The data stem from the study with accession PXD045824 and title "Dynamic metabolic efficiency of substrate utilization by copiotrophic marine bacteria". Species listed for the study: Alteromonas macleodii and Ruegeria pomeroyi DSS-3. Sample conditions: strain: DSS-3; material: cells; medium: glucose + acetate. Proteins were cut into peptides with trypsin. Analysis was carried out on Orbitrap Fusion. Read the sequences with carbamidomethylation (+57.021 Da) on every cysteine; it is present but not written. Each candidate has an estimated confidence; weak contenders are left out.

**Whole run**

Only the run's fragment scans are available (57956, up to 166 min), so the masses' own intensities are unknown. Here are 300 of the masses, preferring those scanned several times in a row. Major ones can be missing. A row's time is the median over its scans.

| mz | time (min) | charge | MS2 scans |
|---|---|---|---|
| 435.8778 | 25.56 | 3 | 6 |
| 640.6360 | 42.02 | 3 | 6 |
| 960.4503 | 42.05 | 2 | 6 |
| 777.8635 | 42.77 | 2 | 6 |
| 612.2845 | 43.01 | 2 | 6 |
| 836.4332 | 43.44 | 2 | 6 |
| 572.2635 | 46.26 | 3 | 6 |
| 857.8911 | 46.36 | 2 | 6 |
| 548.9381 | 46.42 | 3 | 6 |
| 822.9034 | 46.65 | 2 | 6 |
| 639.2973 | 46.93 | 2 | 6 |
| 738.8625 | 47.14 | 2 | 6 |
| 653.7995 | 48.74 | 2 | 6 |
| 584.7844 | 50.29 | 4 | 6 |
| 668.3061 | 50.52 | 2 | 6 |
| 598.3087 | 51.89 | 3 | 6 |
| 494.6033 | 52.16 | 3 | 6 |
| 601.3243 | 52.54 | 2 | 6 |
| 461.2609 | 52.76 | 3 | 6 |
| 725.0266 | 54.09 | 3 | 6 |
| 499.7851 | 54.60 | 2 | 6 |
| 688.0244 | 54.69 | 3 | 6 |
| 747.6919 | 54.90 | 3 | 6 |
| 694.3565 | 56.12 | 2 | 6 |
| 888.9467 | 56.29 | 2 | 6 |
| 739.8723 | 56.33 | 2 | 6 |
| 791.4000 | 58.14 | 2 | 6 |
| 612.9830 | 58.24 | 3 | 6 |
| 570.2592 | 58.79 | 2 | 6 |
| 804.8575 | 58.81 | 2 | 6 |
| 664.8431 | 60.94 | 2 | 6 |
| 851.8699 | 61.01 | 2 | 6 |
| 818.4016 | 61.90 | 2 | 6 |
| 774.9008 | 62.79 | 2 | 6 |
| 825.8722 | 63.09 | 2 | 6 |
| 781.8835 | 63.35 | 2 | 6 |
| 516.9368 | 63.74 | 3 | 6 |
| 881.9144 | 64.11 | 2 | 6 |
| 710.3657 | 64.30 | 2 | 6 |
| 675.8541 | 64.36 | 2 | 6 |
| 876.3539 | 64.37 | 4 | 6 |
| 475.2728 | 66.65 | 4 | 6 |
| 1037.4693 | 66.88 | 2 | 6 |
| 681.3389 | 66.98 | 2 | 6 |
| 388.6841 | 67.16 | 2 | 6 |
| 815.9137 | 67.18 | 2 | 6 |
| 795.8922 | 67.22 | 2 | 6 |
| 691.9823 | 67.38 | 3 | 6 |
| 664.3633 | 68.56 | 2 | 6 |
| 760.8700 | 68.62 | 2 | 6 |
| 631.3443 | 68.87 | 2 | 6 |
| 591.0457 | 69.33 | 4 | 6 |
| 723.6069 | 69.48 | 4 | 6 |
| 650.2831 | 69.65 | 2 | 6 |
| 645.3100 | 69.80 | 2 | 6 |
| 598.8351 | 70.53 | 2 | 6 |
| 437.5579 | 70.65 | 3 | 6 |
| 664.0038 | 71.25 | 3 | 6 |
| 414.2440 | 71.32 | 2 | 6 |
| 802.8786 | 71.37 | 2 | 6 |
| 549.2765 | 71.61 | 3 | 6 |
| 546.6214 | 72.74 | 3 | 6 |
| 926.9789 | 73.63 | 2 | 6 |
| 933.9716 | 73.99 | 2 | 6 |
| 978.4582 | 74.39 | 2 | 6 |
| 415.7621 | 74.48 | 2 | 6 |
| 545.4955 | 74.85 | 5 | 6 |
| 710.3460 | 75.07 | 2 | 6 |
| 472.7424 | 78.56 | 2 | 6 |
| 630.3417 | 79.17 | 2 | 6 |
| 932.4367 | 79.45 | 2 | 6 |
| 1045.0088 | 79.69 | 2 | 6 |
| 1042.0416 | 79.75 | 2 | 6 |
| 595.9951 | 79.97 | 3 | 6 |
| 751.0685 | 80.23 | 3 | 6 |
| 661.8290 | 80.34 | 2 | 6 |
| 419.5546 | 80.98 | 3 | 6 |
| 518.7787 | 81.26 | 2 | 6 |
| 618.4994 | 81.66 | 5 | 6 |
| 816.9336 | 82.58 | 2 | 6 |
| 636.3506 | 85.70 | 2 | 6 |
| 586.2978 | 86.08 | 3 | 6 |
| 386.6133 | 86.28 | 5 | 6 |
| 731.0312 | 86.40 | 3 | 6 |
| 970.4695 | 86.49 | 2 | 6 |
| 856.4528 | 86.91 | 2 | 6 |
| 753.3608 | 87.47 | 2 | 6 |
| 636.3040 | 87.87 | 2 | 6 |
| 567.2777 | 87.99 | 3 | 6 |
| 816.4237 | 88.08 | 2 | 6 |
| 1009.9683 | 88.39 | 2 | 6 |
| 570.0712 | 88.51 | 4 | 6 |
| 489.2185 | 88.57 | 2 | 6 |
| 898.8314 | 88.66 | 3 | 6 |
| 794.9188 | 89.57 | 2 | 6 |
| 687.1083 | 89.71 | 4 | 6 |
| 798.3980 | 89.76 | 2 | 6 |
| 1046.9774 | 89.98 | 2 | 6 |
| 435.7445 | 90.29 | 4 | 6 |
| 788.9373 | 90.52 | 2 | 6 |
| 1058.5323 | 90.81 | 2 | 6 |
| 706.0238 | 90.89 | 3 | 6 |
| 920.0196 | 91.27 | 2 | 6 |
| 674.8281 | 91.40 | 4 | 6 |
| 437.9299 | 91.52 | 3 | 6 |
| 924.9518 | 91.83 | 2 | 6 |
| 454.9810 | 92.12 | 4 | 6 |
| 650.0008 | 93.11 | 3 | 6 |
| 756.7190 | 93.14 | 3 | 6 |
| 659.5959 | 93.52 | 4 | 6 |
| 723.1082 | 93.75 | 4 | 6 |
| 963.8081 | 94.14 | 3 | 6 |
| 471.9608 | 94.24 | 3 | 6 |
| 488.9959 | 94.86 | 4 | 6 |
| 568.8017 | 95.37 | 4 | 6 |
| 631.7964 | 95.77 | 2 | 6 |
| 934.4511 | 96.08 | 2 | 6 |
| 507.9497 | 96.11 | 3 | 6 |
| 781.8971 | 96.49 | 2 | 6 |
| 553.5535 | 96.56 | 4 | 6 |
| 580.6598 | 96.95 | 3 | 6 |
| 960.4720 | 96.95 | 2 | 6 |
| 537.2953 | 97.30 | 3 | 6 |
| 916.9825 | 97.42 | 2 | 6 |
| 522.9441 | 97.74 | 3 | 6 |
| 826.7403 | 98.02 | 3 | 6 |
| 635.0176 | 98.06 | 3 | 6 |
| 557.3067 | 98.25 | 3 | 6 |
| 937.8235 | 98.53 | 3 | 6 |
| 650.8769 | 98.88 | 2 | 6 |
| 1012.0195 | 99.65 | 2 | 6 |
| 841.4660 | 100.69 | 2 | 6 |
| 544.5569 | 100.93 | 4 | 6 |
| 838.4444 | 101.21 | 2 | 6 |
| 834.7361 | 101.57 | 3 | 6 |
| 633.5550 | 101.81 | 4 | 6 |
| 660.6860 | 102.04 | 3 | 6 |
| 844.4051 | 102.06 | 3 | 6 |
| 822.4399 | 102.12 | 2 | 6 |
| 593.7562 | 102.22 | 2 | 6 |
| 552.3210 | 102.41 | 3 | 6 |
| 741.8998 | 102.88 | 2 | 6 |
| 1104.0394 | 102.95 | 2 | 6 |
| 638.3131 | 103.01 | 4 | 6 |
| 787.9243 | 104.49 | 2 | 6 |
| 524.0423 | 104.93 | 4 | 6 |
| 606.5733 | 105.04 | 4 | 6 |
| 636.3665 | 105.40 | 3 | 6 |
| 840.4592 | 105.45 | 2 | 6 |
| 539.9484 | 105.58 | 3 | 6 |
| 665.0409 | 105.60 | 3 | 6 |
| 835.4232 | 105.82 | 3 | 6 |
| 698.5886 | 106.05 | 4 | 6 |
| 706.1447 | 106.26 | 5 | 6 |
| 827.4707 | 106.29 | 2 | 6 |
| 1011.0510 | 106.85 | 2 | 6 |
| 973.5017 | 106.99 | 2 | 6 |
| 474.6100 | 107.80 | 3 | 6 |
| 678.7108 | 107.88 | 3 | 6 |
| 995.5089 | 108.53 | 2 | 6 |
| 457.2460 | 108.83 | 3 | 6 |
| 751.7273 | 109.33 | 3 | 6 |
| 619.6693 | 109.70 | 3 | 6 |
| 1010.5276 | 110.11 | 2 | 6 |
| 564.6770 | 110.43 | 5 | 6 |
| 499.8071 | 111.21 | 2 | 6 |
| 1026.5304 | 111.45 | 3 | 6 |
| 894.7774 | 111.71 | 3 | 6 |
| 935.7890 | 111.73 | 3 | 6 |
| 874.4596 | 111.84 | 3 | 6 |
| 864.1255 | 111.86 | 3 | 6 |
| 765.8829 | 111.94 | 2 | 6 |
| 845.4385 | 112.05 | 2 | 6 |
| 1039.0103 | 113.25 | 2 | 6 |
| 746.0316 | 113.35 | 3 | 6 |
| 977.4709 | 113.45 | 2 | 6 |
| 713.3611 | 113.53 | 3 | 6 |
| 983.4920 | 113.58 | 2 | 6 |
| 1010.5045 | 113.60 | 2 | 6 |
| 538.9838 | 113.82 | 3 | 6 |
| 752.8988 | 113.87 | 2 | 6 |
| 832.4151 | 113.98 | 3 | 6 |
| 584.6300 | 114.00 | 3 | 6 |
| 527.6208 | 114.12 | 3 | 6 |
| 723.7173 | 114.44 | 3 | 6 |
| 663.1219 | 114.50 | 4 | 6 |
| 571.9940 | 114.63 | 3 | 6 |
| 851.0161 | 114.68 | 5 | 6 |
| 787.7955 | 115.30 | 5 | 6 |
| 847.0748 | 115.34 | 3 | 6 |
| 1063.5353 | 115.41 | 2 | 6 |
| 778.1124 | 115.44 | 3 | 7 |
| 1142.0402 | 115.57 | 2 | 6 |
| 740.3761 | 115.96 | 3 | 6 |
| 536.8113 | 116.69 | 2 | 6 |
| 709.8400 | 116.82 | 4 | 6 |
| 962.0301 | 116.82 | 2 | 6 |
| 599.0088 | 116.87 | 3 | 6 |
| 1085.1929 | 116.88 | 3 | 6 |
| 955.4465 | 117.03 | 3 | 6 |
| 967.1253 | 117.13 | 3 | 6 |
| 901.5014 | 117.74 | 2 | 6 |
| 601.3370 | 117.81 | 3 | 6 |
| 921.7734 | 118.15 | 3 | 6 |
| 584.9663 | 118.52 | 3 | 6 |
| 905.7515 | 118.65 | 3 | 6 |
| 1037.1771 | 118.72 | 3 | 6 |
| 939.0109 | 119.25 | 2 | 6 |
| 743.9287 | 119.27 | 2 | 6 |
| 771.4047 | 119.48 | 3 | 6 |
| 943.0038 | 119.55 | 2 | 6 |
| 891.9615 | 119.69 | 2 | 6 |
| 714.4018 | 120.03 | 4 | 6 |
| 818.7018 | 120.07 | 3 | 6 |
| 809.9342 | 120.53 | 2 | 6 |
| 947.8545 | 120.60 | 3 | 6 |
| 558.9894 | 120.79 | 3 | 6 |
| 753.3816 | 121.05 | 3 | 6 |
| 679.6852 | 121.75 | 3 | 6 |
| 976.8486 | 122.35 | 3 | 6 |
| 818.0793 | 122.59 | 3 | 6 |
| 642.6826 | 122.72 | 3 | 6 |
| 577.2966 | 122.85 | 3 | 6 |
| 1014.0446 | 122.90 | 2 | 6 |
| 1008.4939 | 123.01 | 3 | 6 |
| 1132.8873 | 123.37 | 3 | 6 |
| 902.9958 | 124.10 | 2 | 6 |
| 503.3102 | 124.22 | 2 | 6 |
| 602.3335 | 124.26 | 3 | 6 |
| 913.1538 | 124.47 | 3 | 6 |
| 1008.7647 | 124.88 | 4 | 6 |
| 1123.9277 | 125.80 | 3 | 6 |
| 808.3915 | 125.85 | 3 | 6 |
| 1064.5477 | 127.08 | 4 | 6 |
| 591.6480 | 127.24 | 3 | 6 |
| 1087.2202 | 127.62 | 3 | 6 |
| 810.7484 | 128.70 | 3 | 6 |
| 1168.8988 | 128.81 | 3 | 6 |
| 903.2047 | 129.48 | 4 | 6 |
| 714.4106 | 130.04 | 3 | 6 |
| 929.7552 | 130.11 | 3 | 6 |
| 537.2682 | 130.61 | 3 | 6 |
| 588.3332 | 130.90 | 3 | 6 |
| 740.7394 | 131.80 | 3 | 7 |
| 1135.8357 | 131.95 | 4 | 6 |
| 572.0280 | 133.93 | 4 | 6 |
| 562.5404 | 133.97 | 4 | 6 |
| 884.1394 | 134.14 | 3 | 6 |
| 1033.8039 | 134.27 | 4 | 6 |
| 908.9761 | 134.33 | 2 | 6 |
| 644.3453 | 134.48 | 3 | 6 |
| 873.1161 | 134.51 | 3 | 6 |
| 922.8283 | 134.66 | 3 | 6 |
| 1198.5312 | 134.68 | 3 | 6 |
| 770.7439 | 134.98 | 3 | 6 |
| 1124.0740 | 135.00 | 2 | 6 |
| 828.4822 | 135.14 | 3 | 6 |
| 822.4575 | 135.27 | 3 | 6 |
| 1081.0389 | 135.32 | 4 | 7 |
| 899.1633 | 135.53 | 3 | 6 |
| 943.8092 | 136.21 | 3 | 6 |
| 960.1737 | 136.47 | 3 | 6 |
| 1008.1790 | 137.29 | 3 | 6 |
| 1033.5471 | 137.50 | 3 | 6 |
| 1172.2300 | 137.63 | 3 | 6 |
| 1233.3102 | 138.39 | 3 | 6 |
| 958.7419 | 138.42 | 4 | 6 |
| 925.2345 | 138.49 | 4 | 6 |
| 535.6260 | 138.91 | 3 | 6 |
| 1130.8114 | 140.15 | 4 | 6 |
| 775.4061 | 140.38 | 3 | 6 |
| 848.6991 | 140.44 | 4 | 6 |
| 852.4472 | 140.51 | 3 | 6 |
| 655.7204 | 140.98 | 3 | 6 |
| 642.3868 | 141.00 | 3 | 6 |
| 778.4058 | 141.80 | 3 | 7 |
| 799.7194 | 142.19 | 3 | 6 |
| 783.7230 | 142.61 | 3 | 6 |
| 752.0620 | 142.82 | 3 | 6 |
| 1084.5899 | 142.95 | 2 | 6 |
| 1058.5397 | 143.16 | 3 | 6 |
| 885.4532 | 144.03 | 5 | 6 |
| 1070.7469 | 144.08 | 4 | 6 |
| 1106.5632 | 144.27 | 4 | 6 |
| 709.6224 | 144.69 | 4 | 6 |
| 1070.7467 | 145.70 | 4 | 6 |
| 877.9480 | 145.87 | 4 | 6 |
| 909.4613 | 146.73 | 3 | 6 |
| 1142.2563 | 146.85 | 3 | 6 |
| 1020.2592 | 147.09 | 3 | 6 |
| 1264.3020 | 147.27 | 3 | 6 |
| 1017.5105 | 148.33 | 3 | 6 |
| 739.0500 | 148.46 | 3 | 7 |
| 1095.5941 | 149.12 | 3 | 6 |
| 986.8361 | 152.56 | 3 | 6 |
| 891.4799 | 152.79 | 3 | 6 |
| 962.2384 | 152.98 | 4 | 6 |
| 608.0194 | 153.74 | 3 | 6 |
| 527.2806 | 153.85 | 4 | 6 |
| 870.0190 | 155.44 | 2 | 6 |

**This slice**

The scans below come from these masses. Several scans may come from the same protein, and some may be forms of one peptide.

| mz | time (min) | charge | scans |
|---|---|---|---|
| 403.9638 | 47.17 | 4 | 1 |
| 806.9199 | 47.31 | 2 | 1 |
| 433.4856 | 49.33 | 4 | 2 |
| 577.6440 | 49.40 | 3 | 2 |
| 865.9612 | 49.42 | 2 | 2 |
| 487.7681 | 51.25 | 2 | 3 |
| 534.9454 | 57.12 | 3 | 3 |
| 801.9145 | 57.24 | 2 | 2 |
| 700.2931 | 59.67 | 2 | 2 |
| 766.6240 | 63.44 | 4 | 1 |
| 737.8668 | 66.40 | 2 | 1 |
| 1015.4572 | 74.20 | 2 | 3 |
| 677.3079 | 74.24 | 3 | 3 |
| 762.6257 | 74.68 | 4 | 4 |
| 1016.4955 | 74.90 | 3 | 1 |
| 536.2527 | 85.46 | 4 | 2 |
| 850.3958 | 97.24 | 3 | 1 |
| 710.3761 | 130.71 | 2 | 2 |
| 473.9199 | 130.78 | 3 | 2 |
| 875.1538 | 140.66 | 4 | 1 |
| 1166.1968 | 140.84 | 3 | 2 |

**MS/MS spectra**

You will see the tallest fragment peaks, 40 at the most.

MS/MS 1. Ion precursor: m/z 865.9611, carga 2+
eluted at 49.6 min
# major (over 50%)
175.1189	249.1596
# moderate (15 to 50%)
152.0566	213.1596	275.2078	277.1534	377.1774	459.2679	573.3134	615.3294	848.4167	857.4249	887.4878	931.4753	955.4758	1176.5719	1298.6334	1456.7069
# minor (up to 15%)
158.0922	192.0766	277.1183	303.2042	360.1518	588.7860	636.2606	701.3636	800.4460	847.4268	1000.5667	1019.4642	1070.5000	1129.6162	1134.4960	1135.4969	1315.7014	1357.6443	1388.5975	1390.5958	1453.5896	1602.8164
Labelled peaks:
- y2 +KK, 275.2078
- y7, 800.4460
- y8 +S, 887.4878
- y9 +L, 1000.5667
- y10 +E, 1129.6162
- y12 +SV, 1315.7014
- y15 +TGE, 1602.8164
- b9, 931.4753
- b13, 1357.6443
- b14 +V, 1456.7069
Likeliest peptide: KTGESVELSPEEAVKK
Reliability: near certain
Protein: Proline--tRNA ligase (proS, Q5LUD3)

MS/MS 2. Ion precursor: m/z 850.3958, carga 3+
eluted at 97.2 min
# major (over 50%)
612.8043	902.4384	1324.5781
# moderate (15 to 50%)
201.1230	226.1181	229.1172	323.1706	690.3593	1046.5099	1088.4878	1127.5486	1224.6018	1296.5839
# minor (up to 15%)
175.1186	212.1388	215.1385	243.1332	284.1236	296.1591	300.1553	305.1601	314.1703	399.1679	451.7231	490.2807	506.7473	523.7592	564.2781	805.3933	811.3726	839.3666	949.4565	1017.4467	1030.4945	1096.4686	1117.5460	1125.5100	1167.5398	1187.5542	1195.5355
Labelled peaks: no assignments
Likeliest peptide: unassigned
Several fragments fit a peptide of similar m/z: DLAADDRYFGAEPPQPDAEMLAR, 3+, precursor 850.06. Ions: y1 175.1186, b2 229.1172, b3 300.1553, y4 490.2807, y6 690.3593, y8 902.4384, y9 1030.4945, y10 1127.5486, b11 1195.5355, y11 1224.6018, b12 1324.5781

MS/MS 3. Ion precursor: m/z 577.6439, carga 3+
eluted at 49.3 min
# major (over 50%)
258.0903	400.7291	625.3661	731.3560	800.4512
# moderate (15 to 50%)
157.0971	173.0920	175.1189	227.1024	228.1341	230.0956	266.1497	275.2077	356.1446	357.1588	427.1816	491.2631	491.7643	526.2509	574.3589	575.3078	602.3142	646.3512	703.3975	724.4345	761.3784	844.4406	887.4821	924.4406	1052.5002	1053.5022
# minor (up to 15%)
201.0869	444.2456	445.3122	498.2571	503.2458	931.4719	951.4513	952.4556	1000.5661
Same neutral mass as scan 1, at another charge and at about the same time. Recurring here: that scan's b9, y2, y7, y8 and y9.
Labelled peaks:
- y2 +KK, 275.2077
- y4 +AV, 445.3122
- y5 +E, 574.3589
- y6 +E, 703.3975
- y7 +P, 800.4512
- y7++, 400.7291
- y8 +S, 887.4821
- y8++, 444.2456
- y9 +L, 1000.5661
- b5, 503.2458
- b6 +V, 602.3142
- b7 +E, 731.3560
- b8 +L, 844.4406
- b9 +S, 931.4719
- internal-PEE, 356.1446
- internal-PEEA, 427.1816
- internal-PEEAV, 526.2509
Likeliest peptide: KTGESVELSPEEAVKK
Reliability: near certain
Protein: Proline--tRNA ligase (proS, Q5LUD3)
Likely co-fragmented peptide: VGAYDAATVER, 2+, precursor 576.29. Ions: b2 157.0971, y1 175.1189, b3 228.1341, y6 646.3512, y7 761.3784, y8 924.4406, y10 1052.5002

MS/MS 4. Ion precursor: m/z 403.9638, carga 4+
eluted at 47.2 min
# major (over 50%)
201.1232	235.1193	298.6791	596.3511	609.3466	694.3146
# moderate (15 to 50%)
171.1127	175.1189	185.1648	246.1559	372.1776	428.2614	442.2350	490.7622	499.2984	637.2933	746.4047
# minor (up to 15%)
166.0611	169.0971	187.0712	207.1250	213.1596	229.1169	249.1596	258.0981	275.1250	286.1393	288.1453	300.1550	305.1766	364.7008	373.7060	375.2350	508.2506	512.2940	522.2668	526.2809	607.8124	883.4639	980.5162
Labelled peaks:
- y1 +R, 175.1189
- y3 +LS, 375.2350
- y4 +H, 512.2940
- y5 +P, 609.3466
- y5++, 305.1766
- y6 +H, 746.4047
- y6++, 373.7060
- y7 +H, 883.4639
- y7++, 442.2350
- y8 +P, 980.5162
- y8++, 490.7622
- y9++ +A, 526.2809
- y10++ +Y, 607.8124
- b2 +VA, 171.1127
- b3 +D, 286.1393
- y6-H2O++, 364.7008
- internal-ADI, 300.1550
- internal-PHH, 372.1776
Likeliest peptide: VADIYAPHHPHLSR
Reliability: near certain
Protein: Proline--tRNA ligase (proS, Q5LUD3)

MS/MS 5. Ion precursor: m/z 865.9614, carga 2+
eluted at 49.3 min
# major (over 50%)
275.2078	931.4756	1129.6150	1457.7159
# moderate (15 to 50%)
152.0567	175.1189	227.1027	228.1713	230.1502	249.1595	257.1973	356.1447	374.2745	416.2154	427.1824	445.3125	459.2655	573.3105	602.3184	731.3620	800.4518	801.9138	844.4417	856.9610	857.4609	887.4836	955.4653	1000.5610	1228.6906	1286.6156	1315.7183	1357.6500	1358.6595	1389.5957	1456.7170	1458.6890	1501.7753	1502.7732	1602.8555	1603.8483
Same precursor as scan 1 and at about the same time. Shared peaks include that scan's b13, b14, y2, y7, y8, y9, y10 and y12.
Labelled peaks:
- y2 +KK, 275.2078
- y3 +V, 374.2745
- y4 +A, 445.3125
- y7 +PEE, 800.4518
- y8 +S, 887.4836
- y9 +L, 1000.5610
- y10 +E, 1129.6150
- y11 +V, 1228.6906
- y12 +S, 1315.7183
- y14 +GE, 1501.7753
- y15++ +T, 801.9138
- b2 +KT, 230.1502
- b4 +GE, 416.2154
- b6 +SV, 602.3184
- b7 +E, 731.3620
- b8 +L, 844.4417
- b9 +S, 931.4756
- b12 +PEE, 1286.6156
- b13 +A, 1357.6500
- b14 +V, 1456.7170
- y2-H2O, 257.1973
- precursor-H2O++, 856.9610
- precursor-NH3++, 857.4609
- internal-PE, 227.1027
- internal-VK, 228.1713
- internal-PEE, 356.1447
- internal-PEEA, 427.1824
- b13 13C, 1358.6595
- b14 13C, 1457.7159
- y14 13C, 1502.7732
Likeliest peptide: KTGESVELSPEEAVKK
Reliability: near certain
Protein: Proline--tRNA ligase (proS, Q5LUD3)

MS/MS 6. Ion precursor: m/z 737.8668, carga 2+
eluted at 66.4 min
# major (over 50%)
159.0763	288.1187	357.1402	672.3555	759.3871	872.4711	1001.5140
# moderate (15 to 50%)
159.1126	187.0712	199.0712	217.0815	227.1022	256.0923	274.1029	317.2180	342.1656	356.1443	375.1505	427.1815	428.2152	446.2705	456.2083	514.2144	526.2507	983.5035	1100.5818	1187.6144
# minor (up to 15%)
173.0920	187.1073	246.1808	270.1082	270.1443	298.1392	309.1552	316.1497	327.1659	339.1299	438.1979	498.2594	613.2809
Labelled peaks:
- y2 +VK, 246.1808
- y3 +A, 317.2180
- y6 +PEE, 672.3555
- y7 +S, 759.3871
- y8 +L, 872.4711
- y9 +E, 1001.5140
- y10 +V, 1100.5818
- y11 +S, 1187.6144
- b2 +TG, 159.0763
- b3 +E, 288.1187
- b4 +S, 375.1505
- y9-H2O, 983.5035
- b3-H2O, 270.1082
- b4-H2O, 357.1402
- b5-H2O, 456.2083
- internal-SV-CO, 159.1126
- internal-GE, 187.0712
- internal-SV, 187.1073
- internal-ES-H2O, 199.0712
- internal-ES, 217.0815
- internal-PE, 227.1022
- internal-GES-H2O, 256.0923
- internal-GES, 274.1029
- internal-ESV-H2O, 298.1392
- internal-ESV, 316.1497
- internal-PEE, 356.1443
- internal-PEEA, 427.1815
- internal-PEEAV, 526.2507
Likeliest peptide: TGESVELSPEEAVK
Reliability: near certain
Protein: Proline--tRNA ligase (proS, Q5LUD3)

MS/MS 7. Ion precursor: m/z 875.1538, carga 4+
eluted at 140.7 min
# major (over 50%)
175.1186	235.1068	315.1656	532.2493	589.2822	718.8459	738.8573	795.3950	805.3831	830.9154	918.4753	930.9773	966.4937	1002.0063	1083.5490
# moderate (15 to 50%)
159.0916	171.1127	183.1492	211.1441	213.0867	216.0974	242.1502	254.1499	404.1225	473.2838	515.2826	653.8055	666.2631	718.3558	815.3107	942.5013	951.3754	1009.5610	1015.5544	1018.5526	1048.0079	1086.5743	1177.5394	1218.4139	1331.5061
Labelled peaks:
- y1 +R, 175.1186
- y9, 1177.5394
- y9++, 589.2822
- y10++ +E, 653.8055
- y12++ +GL, 738.8573
- y13++ +I, 795.3950
- y14++ +A, 830.9154
- y16++ +LS, 930.9773
- y17++ +A, 966.4937
- y18++ +A, 1002.0063
- y19++ +Y, 1083.5490
- b9, 815.3107
- b12 +CDQ, 1218.4139
- b13 +L, 1331.5061
- y8-NH3++, 532.2493
- internal-IG, 171.1127
- internal-PL-CO, 183.1492
- internal-PL, 211.1441
- internal-YA, 235.1068
- internal-QL, 242.1502
- internal-CDQ, 404.1225
Likeliest peptide: QGDGEADAACDQLYAALSAIGLEPLYDDRNER at M+1
Reliability: very likely
Protein: Proline--tRNA ligase (proS, Q5LUD3)

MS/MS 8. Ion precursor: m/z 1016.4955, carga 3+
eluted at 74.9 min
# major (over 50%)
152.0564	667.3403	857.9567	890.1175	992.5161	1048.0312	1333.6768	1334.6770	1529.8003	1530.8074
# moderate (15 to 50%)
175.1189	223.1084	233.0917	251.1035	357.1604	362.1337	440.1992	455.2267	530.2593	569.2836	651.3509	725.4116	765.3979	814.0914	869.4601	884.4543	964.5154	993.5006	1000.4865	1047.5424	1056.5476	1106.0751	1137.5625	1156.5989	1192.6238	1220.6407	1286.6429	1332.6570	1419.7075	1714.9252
Labelled peaks:
- y1 +R, 175.1189
- y7, 725.4116
- y9 +GS, 869.4601
- y10 +M, 1000.4865
- y11 +H, 1137.5625
- y11++, 569.2836
- y13 +PV, 1333.6768
- y13++, 667.3403
- y15 +PV, 1529.8003
- y15++, 765.3979
- y17 +GK, 1714.9252
- y17++, 857.9567
- y20++ +GPD, 992.5161
- y21++ +Q, 1056.5476
- y22++ +V, 1106.0751
- y23++ +T, 1156.5989
- y25++ +GA, 1220.6407
- y27++ +PM, 1334.6770
- y27+++, 890.1175
- b2 +YS, 251.1035
- y21-H2O++, 1047.5424
- y21-NH3++, 1048.0312
- b2-H2O, 233.0917
- b3-H2O, 362.1337
- a2, 223.1084
- internal-PMGA, 357.1604
- y15 13C, 1530.8074
Likeliest peptide: YSEPMGATVQGPDGKPVPVHMGSHGIGVSR
Reliability: near certain
Protein: Proline--tRNA ligase (proS, Q5LUD3)

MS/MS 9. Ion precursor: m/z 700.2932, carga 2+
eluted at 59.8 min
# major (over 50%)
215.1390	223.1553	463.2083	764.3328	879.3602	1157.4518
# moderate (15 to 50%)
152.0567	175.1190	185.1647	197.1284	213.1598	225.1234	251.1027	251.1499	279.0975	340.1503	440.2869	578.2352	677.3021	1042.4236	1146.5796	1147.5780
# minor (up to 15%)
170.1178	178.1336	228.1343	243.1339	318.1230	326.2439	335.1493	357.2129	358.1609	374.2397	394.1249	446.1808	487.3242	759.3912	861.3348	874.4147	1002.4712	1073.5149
Labelled peaks:
- y1 +R, 175.1190
- y2 +C, 335.1493
- y3 +Q, 463.2083
- y4 +D, 578.2352
- y5 +V, 677.3021
- y6 +S, 764.3328
- y7 +D, 879.3602
- y8 +Y, 1042.4236
- y9 +D, 1157.4518
- b2 +EI, 243.1339
- b3 +D, 358.1609
- y2-NH3, 318.1230
- y3-NH3, 446.1808
- b2-H2O, 225.1234
- b3-H2O, 340.1503
- a2, 215.1390
- internal-DY-CO, 251.1027
- internal-DY, 279.0975
- internal-DYD, 394.1249
Likeliest peptide: EIDYDSVDQCR
Reliability: near certain
Protein: Proline--tRNA ligase (proS, Q5LUD3)

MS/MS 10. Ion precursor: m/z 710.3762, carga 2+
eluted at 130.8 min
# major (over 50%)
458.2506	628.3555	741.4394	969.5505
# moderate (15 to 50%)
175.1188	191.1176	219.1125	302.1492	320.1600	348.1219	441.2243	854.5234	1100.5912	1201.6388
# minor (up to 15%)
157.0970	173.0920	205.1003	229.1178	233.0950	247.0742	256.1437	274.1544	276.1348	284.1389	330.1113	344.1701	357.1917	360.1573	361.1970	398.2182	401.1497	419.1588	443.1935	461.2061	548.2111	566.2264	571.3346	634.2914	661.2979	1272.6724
Labelled peaks:
- y1 +R, 175.1188
- y2 +W, 361.1970
- y3 +P, 458.2506
- y4 +L, 571.3346
- y5 +G, 628.3555
- y6 +I, 741.4394
- y7 +L, 854.5234
- y8 +D, 969.5505
- y9 +M, 1100.5912
- y10 +T, 1201.6388
- y11 +A, 1272.6724
- b2 +FA, 219.1125
- b3 +T, 320.1600
- b5 +MD, 566.2264
- y2-NH3, 344.1701
- y3-NH3, 441.2243
- b3-H2O, 302.1492
- b5-H2O, 548.2111
- b6-H2O, 661.2979
- a2, 191.1176
- internal-AT, 173.0920
- internal-TM-CO, 205.1003
- internal-DL, 229.1178
- internal-TM, 233.0950
- internal-MD, 247.0742
- internal-PW-CO, 256.1437
- internal-PW, 284.1389
- internal-TMD-H2O, 330.1113
- internal-TMD, 348.1219
- internal-MDL, 360.1573
- internal-ATMD, 419.1588
- internal-TMDL, 461.2061
Likeliest peptide: FATMDLIGLPWR
Reliability: near certain
Protein: Proline--tRNA ligase (proS, Q5LUD3)

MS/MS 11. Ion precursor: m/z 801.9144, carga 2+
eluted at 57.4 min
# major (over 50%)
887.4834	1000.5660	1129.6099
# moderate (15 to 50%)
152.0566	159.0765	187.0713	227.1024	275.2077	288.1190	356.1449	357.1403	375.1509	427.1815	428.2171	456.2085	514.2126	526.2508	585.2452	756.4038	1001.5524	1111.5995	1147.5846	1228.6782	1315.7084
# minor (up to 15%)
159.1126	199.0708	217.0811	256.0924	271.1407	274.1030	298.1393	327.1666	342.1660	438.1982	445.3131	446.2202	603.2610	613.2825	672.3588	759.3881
Against scan 1, the neutral mass is about 128.09 Da lighter. Recurring here: scan 1's y2, y8, y9, y10 and y12.
Labelled peaks:
- y2 +KK, 275.2077
- y4 +AV, 445.3131
- y8, 887.4834
- y9 +L, 1000.5660
- y10 +E, 1129.6099
- y11 +V, 1228.6782
- y12 +S, 1315.7084
- b2 +TG, 159.0765
- b3 +E, 288.1190
- b4 +S, 375.1509
- b6 +VE, 603.2610
- y10-H2O, 1111.5995
- b4-H2O, 357.1403
- b5-H2O, 456.2085
- b6-H2O, 585.2452
- internal-GE, 187.0713
- internal-ES-H2O, 199.0708
- internal-ES, 217.0811
- internal-PE, 227.1024
- internal-GES-H2O, 256.0924
- internal-GES, 274.1030
- internal-PEE, 356.1449
- internal-PEEA, 427.1815
- internal-PEEAV, 526.2508
Likeliest peptide: TGESVELSPEEAVKK
Reliability: near certain
Protein: Proline--tRNA ligase (proS, Q5LUD3)

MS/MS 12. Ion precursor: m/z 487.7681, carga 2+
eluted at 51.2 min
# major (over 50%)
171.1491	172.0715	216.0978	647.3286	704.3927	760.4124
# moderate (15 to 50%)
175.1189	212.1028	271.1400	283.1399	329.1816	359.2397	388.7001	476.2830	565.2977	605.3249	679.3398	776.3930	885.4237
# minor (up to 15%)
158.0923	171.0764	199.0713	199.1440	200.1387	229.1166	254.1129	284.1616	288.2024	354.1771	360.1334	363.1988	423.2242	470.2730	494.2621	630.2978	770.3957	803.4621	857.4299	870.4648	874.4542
Labelled peaks:
- y1 +R, 175.1189
- y3 +TS, 363.1988
- y4 +L, 476.2830
- y5 +E, 605.3249
- y6 +V, 704.3927
- y7 +V, 803.4621
- b2 +NG, 172.0715
- b3 +V, 271.1400
- y1-NH3, 158.0923
- b3-NH3, 254.1129
Likeliest peptide: NGVVELTSR
Reliability: near certain
Protein: Proline--tRNA ligase (proS, Q5LUD3)
Likely co-fragmented peptide: TNLCQAIR, 2+, precursor 488.26. Ions: b2 216.0978, y2 288.2024, b3 329.1816, y3 359.2397, y5 647.3286, y6 760.4124, y7 874.4542

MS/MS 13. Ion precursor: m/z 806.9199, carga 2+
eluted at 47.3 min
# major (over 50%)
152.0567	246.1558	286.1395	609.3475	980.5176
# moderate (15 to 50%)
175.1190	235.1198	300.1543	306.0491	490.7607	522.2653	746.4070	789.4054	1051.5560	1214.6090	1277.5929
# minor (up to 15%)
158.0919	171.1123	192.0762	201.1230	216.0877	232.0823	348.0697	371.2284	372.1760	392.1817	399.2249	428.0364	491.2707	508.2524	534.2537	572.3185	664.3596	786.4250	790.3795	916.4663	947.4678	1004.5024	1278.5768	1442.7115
The same neutral mass as scan 4, in a different charge state and at about the same time. The peaks in common include that scan's b2, b3, y1, y5, y6, y8 and y8++.
Labelled peaks:
- y1 +R, 175.1190
- y5, 609.3475
- y6 +H, 746.4070
- y8 +PH, 980.5176
- y8++, 490.7607
- y9 +A, 1051.5560
- y10 +Y, 1214.6090
- y11++ +I, 664.3596
- y12 +D, 1442.7115
- b2 +VA, 171.1123
- b3 +D, 286.1395
- b4 +I, 399.2249
- b9, 1004.5024
- y1-NH3, 158.0919
- a4, 371.2284
- internal-LS, 201.1230
- internal-PH, 235.1198
- internal-ADI, 300.1543
- internal-PHH, 372.1760
- internal-DIY, 392.1817
Likeliest peptide: VADIYAPHHPHLSR
Reliability: near certain
Protein: Proline--tRNA ligase (proS, Q5LUD3)

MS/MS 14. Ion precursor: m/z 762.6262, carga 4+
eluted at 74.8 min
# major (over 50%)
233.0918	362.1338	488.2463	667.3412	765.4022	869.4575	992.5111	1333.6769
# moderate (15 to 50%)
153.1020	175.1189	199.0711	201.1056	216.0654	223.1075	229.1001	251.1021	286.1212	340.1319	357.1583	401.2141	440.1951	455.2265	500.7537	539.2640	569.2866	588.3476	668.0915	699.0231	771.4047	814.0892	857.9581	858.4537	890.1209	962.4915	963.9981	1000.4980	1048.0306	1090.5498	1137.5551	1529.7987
Same neutral mass as scan 8, in a different charge state and at about the same time. The peaks in common include scan 8's y11++, y13, y13++, y15, y15++, y17++, y20++ and y27+++.
Labelled peaks:
- y1 +R, 175.1189
- y6, 588.3476
- y9 +GSH, 869.4575
- y10 +M, 1000.4980
- y10++, 500.7537
- y11 +H, 1137.5551
- y11++, 569.2866
- y13 +PV, 1333.6769
- y13++, 667.3412
- y15 +PV, 1529.7987
- y15++, 765.4022
- y17++ +GK, 857.9581
- y19++ +PD, 963.9981
- y20++ +G, 992.5111
- y23+++ +TVQ, 771.4047
- y25+++ +GA, 814.0892
- y27+++ +PM, 890.1209
- b2 +YS, 251.1021
- y4-NH3, 401.2141
- y21-NH3++, 1048.0306
- b2-H2O, 233.0918
- b3-H2O, 362.1338
- a2, 223.1075
- internal-PM-CO, 201.1056
- internal-PM, 229.1001
- internal-PMG, 286.1212
- internal-PMGA, 357.1583
- y17++ 13C, 858.4537
Likeliest peptide: YSEPMGATVQGPDGKPVPVHMGSHGIGVSR
Reliability: very likely
Protein: Proline--tRNA ligase (proS, Q5LUD3)

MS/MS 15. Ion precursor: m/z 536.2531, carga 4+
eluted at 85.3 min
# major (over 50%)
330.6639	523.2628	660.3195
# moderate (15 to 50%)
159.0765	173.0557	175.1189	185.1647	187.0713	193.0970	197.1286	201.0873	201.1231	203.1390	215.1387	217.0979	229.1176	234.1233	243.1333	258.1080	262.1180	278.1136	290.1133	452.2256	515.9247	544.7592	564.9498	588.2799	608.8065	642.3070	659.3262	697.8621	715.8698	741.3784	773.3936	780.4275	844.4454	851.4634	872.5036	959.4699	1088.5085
Labelled peaks:
- y1 +R, 175.1189
- y3 +YN, 452.2256
- y4 +A, 523.2628
- y5 +H, 660.3195
- y5++, 330.6639
- y7 +AL, 844.4454
- y8 +D, 959.4699
- y9 +E, 1088.5085
- y9++, 544.7592
- y10++ +K, 608.8065
- y11++ +T, 659.3262
- y12++ +L, 715.8698
- y13+++ +D, 515.9247
- y14+++ +F, 564.9498
- b2 +DG, 173.0557
- internal-DA-CO, 159.0765
- internal-DA, 187.0713
- internal-LT-H2O, 197.1286
- internal-DL-CO, 201.1231
- internal-LT, 215.1387
- internal-DL, 229.1176
- internal-NF-CO, 234.1233
- internal-NF, 262.1180
- internal-YN, 278.1136
Likeliest peptide: DGYNFDLTKEDALHAYNR
Reliability: near certain
Protein: Proline--tRNA ligase (proS, Q5LUD3)

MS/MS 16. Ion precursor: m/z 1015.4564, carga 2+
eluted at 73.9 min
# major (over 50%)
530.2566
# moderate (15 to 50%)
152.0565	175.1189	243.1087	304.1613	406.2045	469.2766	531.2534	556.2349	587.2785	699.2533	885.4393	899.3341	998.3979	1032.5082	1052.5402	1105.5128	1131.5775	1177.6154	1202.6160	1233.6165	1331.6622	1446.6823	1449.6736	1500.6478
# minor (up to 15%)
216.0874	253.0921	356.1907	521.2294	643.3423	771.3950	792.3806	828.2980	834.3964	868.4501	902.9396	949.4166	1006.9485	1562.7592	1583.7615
Labelled peaks:
- y1 +R, 175.1189
- y2 +E, 304.1613
- y4 +PE, 530.2566
- y5 +I, 643.3423
- y6 +Q, 771.3950
- y7 +N, 885.4393
- y8 +F, 1032.5082
- y9 +V, 1131.5775
- y10 +A, 1202.6160
- y11 +E, 1331.6622
- y12 +D, 1446.6823
- y13++ +H, 792.3806
- b6, 699.2533
- b7 +E, 828.2980
- b8 +A, 899.3341
- b9 +V, 998.3979
- b13, 1500.6478
- precursor-NH3++, 1006.9485
- internal-NQ, 243.1087
- internal-HD, 253.0921
- internal-NQI, 356.1907
Likeliest peptide: TDETHDEAVFNQIPEER
Reliability: near certain
Protein: Proline--tRNA ligase (proS, Q5LUD3)

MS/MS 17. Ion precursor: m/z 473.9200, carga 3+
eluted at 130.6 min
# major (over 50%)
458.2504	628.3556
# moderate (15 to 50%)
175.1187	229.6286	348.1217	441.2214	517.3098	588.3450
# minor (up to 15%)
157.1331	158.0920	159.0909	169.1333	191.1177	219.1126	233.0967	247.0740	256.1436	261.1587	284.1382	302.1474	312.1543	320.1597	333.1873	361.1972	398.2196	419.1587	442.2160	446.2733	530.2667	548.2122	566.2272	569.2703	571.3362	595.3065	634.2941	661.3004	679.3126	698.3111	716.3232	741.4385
The same neutral mass as scan 10, at another charge and at about the same time. The peaks in common include scan 10's b3, b5, y1, y2, y3, y4, y5 and y6.
Labelled peaks:
- y1 +R, 175.1187
- y2 +W, 361.1972
- y3 +P, 458.2504
- y3++, 229.6286
- y4 +L, 571.3362
- y5 +G, 628.3556
- y6 +I, 741.4385
- b2 +FA, 219.1126
- b3 +T, 320.1597
- b5 +MD, 566.2272
- b6 +L, 679.3126
- y1-NH3, 158.0920
- y3-NH3, 441.2214
- b3-H2O, 302.1474
- b5-H2O, 548.2122
- b6-H2O, 661.3004
- a2, 191.1177
- internal-TM, 233.0967
- internal-MD, 247.0740
- internal-PW-CO, 256.1436
- internal-PW, 284.1382
- internal-TMD, 348.1217
- internal-ATMD, 419.1587
- imm W, 159.0909
Likeliest peptide: FATMDLIGLPWR
Reliability: near certain
Protein: Proline--tRNA ligase (proS, Q5LUD3)
Likely co-fragmented peptide: QFPVDEIAALASR, 3+, precursor 472.92. Ions: y3 333.1873, y4 446.2733, y5 517.3098, y6 588.3450, b6 716.3232

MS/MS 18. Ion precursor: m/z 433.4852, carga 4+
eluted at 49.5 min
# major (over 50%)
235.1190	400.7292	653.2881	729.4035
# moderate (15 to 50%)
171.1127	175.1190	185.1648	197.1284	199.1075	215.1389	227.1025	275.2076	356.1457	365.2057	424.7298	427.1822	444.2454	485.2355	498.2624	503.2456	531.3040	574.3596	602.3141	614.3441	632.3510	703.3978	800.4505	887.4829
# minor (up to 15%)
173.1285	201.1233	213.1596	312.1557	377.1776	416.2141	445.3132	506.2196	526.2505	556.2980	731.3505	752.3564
The same neutral mass as scan 3, in a different charge state and at about the same time. Recurring here: scan 3's y2, y4, y5, y6, y7, y7++, y8 and y8++.
Labelled peaks:
- y2 +KK, 275.2076
- y4 +AV, 445.3132
- y5 +E, 574.3596
- y6 +E, 703.3978
- y7 +P, 800.4505
- y7++, 400.7292
- y8 +S, 887.4829
- y8++, 444.2454
- b4, 416.2141
- b5 +S, 503.2456
- b6 +V, 602.3141
- b7 +E, 731.3505
- y10-H2O++, 556.2980
- b5-H2O, 485.2355
- internal-PEE, 356.1457
- internal-PEEA, 427.1822
- internal-PEEAV, 526.2505
Likeliest peptide: KTGESVELSPEEAVKK
Reliability: near certain
Protein: Proline--tRNA ligase (proS, Q5LUD3)

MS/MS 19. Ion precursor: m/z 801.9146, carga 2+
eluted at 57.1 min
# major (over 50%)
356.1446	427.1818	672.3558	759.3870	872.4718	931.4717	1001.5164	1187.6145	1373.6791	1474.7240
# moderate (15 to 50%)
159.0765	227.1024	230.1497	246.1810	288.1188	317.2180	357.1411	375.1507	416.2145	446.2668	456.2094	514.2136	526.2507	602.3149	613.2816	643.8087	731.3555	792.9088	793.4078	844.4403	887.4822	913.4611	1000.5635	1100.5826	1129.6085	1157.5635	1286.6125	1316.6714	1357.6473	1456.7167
Compared with scan 1, this peptide measures about 128.09 Da lighter. Shared peaks include scan 1's b9, b13 and b14. Shifted by that mass: that scan's y7 to 672.3558 (y6 here), y8 to 759.3870 (y7 here), y9 to 872.4718 (y8 here), y10 to 1001.5164 (y9 here), y12 to 1187.6145 (y11 here).
Labelled peaks:
- y2 +VK, 246.1810
- y3 +A, 317.2180
- y6 +PEE, 672.3558
- y7 +S, 759.3870
- y8 +L, 872.4718
- y9 +E, 1001.5164
- y10 +V, 1100.5826
- y11 +S, 1187.6145
- y13 +GE, 1373.6791
- y14 +T, 1474.7240
- b2 +KT, 230.1497
- b4 +GE, 416.2145
- b6 +SV, 602.3149
- b7 +E, 731.3555
- b8 +L, 844.4403
- b9 +S, 931.4717
- b11 +PE, 1157.5635
- b12 +E, 1286.6125
- b12++, 643.8087
- b13 +A, 1357.6473
- b14 +V, 1456.7167
- b9-H2O, 913.4611
- precursor-H2O++, 792.9088
- precursor-NH3++, 793.4078
- internal-TG, 159.0765
- internal-PE, 227.1024
- internal-TGE, 288.1188
- internal-PEE, 356.1446
- internal-TGES, 375.1507
- internal-PEEA, 427.1818
- internal-PEEAV, 526.2507
Likeliest peptide: KTGESVELSPEEAVK
Reliability: near certain
Protein: Proline--tRNA ligase (proS, Q5LUD3)

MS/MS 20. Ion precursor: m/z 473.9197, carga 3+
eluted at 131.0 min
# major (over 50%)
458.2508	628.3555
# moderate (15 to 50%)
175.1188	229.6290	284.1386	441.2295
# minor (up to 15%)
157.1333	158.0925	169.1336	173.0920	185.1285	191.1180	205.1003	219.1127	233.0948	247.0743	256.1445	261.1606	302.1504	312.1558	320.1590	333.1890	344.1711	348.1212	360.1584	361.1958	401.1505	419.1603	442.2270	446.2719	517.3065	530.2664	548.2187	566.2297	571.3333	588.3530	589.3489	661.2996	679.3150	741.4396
The same neutral mass as scan 10, at another charge and at about the same time. Recurring here: scan 10's b3, b5, y1, y2, y3, y4, y5 and y6.
Labelled peaks:
- y1 +R, 175.1188
- y2 +W, 361.1958
- y3 +P, 458.2508
- y3++, 229.6290
- y4 +L, 571.3333
- y5 +G, 628.3555
- y6 +I, 741.4396
- b2 +FA, 219.1127
- b3 +T, 320.1590
- b5 +MD, 566.2297
- b6 +L, 679.3150
- y1-NH3, 158.0925
- y2-NH3, 344.1711
- b3-H2O, 302.1504
- b5-H2O, 548.2187
- b6-H2O, 661.2996
- a2, 191.1180
- internal-AT, 173.0920
- internal-TM-CO, 205.1003
- internal-TM, 233.0948
- internal-MD, 247.0743
- internal-PW-CO, 256.1445
- internal-PW, 284.1386
- internal-TMD, 348.1212
- internal-MDL, 360.1584
- internal-ATMD, 419.1603
Likeliest peptide: FATMDLIGLPWR
Reliability: near certain
Protein: Proline--tRNA ligase (proS, Q5LUD3)

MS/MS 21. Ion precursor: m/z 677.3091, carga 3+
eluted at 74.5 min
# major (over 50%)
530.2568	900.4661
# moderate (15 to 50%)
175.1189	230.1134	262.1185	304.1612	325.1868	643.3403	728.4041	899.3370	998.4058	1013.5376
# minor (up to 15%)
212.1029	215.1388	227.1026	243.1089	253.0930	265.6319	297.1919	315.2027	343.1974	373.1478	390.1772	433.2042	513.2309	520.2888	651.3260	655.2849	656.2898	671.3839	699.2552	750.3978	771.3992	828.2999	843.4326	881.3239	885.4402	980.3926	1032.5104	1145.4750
Same neutral mass as scan 16, at another charge. Shared peaks include that scan's b9, y1, y2, y4, y5, y6, y7 and y8.
Labelled peaks:
- y1 +R, 175.1189
- y2 +E, 304.1612
- y3 +E, 433.2042
- y4 +P, 530.2568
- y4++, 265.6319
- y5 +I, 643.3403
- y6 +Q, 771.3992
- y7 +N, 885.4402
- y8 +F, 1032.5104
- b6, 699.2552
- b7 +E, 828.2999
- b8 +A, 899.3370
- b9 +V, 998.4058
- b10 +F, 1145.4750
- y4-NH3, 513.2309
- b8-H2O, 881.3239
- b9-H2O, 980.3926
- internal-PE, 227.1026
- internal-NQ, 243.1089
- internal-HD, 253.0930
- internal-FN, 262.1185
- internal-FNQ, 390.1772
Likeliest peptide: TDETHDEAVFNQIPEER
Reliability: near certain
Protein: Proline--tRNA ligase (proS, Q5LUD3)

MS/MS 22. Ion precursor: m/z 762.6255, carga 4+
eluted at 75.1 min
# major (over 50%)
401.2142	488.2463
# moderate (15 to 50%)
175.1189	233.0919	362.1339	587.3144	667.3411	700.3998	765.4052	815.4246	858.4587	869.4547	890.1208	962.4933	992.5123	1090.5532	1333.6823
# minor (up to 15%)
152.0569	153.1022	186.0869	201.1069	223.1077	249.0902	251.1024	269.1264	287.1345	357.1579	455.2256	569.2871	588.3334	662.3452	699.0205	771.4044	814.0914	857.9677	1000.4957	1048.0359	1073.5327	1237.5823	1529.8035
The same precursor as scan 14 and at about the same time. Recurring here: scan 14's y13++, y15, y15++, y17++, y20++, y23+++, y25+++ and y27+++.
Labelled peaks:
- y1 +R, 175.1189
- y9, 869.4547
- y10 +M, 1000.4957
- y11++ +H, 569.2871
- y13 +PV, 1333.6823
- y13++, 667.3411
- y15 +PV, 1529.8035
- y15++, 765.4052
- y17++ +GK, 857.9677
- y20++ +GPD, 992.5123
- y23+++ +TVQ, 771.4044
- y25+++ +GA, 814.0914
- y27+++ +PM, 890.1208
- b2 +YS, 251.1024
- y4-NH3, 401.2142
- y21-NH3++, 1048.0359
- b2-H2O, 233.0919
- b3-H2O, 362.1339
- a2, 223.1077
- internal-PMGA, 357.1579
Likeliest peptide: YSEPMGATVQGPDGKPVPVHMGSHGIGVSR
Reliability: very likely
Protein: Proline--tRNA ligase (proS, Q5LUD3)
Likely co-fragmented peptide: ANTM[Oxidation]QFDLVSPER, 2+, precursor 762.36. Ions: b2 186.0869, b3 287.1345, y4 488.2463, y5 587.3144, y6 700.3998, y7 815.4246, y8 962.4933, y9 1090.5532, y10 1237.5823

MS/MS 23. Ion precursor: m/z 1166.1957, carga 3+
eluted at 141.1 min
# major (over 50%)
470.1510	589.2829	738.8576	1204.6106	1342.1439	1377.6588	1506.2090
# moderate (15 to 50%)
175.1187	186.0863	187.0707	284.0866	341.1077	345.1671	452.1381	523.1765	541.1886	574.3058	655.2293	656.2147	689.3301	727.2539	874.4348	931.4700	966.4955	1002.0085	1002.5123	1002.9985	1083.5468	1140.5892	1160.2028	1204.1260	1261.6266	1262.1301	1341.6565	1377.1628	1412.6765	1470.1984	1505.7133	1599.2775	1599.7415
Labelled peaks:
- y1 +R, 175.1187
- y4 +RNE, 574.3058
- y5 +D, 689.3301
- y5++, 345.1671
- y9++, 589.2829
- y12++ +GLE, 738.8576
- y15++ +SAI, 874.4348
- y17++ +AL, 966.4955
- y18++ +A, 1002.0085
- y19++ +Y, 1083.5468
- y21++ +QL, 1204.1260
- y22++ +D, 1261.6266
- y23++ +C, 1341.6565
- y24++ +A, 1377.1628
- y25++ +A, 1412.6765
- y26++ +D, 1470.1984
- y27++ +A, 1505.7133
- b2 +QG, 186.0863
- b3-NH3, 284.0866
- b4-NH3, 341.1077
- b5-NH3, 470.1510
- b6-NH3, 541.1886
- b7-H2O, 655.2293
- b7-NH3, 656.2147
- b8-NH3, 727.2539
- precursor-H2O+++, 1160.2028
- internal-GE, 187.0707
- y18++ 13C, 1002.5123
- y22++ 13C, 1262.1301
- y24++ 13C, 1377.6588
- y27++ 13C, 1506.2090
Likeliest peptide: QGDGEADAACDQLYAALSAIGLEPLYDDRNER
Reliability: very likely
Protein: Proline--tRNA ligase (proS, Q5LUD3)

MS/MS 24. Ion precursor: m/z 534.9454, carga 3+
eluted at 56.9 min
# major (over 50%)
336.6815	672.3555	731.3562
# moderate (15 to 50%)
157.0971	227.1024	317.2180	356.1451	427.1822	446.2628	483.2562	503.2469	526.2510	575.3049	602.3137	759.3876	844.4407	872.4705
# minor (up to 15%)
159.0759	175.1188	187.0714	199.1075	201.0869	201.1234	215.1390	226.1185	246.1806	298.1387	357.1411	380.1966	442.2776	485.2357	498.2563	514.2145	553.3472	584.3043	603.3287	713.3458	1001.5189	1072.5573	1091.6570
The same neutral mass as scan 19, in a different charge state and at about the same time. Shared peaks include that scan's b7, b8, y2, y3, y6, y7, y8 and y9.
Labelled peaks:
- y2 +VK, 246.1806
- y3 +A, 317.2180
- y4 +E, 446.2628
- y5 +E, 575.3049
- y6 +P, 672.3555
- y6++, 336.6815
- y7 +S, 759.3876
- y7++, 380.1966
- y8 +L, 872.4705
- y9 +E, 1001.5189
- b5, 503.2469
- b6 +V, 602.3137
- b7 +E, 731.3562
- b8 +L, 844.4407
- b5-H2O, 485.2357
- b6-H2O, 584.3043
- b7-H2O, 713.3458
- internal-TG, 159.0759
- internal-GE, 187.0714
- internal-PE-CO, 199.1075
- internal-EA, 201.0869
- internal-LS, 201.1234
- internal-PE, 227.1024
- internal-PEE, 356.1451
- internal-PEEA, 427.1822
- internal-PEEAV, 526.2510
Likeliest peptide: KTGESVELSPEEAVK
Reliability: near certain
Protein: Proline--tRNA ligase (proS, Q5LUD3)

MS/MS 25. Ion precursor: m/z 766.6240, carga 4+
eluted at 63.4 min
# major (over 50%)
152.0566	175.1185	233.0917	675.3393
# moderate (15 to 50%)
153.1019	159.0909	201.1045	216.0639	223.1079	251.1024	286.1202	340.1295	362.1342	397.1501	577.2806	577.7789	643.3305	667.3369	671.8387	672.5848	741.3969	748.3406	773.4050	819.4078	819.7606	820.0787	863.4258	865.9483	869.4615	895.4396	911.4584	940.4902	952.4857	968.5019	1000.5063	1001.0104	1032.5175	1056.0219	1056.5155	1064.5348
Against scan 14, the neutral mass is about 15.99 Da heavier. Recurring here: scan 14's b2, y1 and y9. Moved by the same mass, divided by the ion's charge: scan 14's y11++ to 577.2806, y13++ to 675.3393, y15++ to 773.4050, y17++ to 865.9483, y20++ to 1000.5063.
Labelled peaks:
- y1 +R, 175.1185
- y9, 869.4615
- y11++ +HM[Oxidation], 577.2806
- y13++ +PV, 675.3393
- y15++ +PV, 773.4050
- y17++ +GK, 865.9483
- y20++ +GPD, 1000.5063
- y20+++, 667.3369
- y21++ +Q, 1064.5348
- y25+++, 819.4078
- y27+++ +PM, 895.4396
- y27++++, 671.8387
- b2 +YS, 251.1024
- y15-CH4SO++, 741.3969
- y20-CH4SO++, 968.5019
- y21-NH3++, 1056.0219
- b2-H2O, 233.0917
- b3-H2O, 362.1342
- a2, 223.1079
- internal-PMG, 286.1202
- y11++ 13C, 577.7789
- y20++ 13C, 1001.0104
- y21-NH3++ 13C, 1056.5155
Likeliest peptide: YSEPMGATVQGPDGKPVPVHM[Oxidation]GSHGIGVSR
Reliability: very likely
Protein: Proline--tRNA ligase (proS, Q5LUD3)

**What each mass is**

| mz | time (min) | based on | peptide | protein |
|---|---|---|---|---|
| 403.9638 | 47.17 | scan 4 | VADIYAPHHPHLSR | proS |
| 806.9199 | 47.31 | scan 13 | VADIYAPHHPHLSR | proS |
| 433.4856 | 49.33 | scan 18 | KTGESVELSPEEAVKK | proS |
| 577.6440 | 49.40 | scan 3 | KTGESVELSPEEAVKK | proS |
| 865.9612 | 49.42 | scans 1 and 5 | KTGESVELSPEEAVKK | proS |
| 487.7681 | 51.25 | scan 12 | NGVVELTSR | proS |
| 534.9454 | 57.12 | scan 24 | KTGESVELSPEEAVK | proS |
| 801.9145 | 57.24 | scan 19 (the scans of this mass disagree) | KTGESVELSPEEAVK | proS |
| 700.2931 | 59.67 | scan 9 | EIDYDSVDQCR | proS |
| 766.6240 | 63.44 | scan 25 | YSEPMGATVQGPDGKPVPVHM[Oxidation]GSHGIGVSR | proS |
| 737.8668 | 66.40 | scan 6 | TGESVELSPEEAVK | proS |
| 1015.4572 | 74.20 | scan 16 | TDETHDEAVFNQIPEER | proS |
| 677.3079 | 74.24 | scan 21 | TDETHDEAVFNQIPEER | proS |
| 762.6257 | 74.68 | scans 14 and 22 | YSEPMGATVQGPDGKPVPVHMGSHGIGVSR | proS |
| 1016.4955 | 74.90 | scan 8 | YSEPMGATVQGPDGKPVPVHMGSHGIGVSR | proS |
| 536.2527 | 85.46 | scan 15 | DGYNFDLTKEDALHAYNR | proS |
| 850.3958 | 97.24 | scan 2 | unknown | - |
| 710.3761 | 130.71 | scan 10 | FATMDLIGLPWR | proS |
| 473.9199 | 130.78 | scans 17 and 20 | FATMDLIGLPWR | proS |
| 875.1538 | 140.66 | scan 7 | QGDGEADAACDQLYAALSAIGLEPLYDDRNER at M+1 | proS |
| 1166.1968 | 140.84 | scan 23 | QGDGEADAACDQLYAALSAIGLEPLYDDRNER | proS |

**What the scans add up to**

- Scans 1, 3, 4, 5, 6, 7, 8, 9, 10, 11, 12, 13, 14, 15, 16, 17, 18, 19, 20, 21, 22, 23, 24 and 25: 12 peptides of Proline--tRNA ligase (proS, Q5LUD3). These scans cover residues 159-176, 236-246, 259-275, 294-323, 356-387, 392-403 and 413-451 of its 464 residues.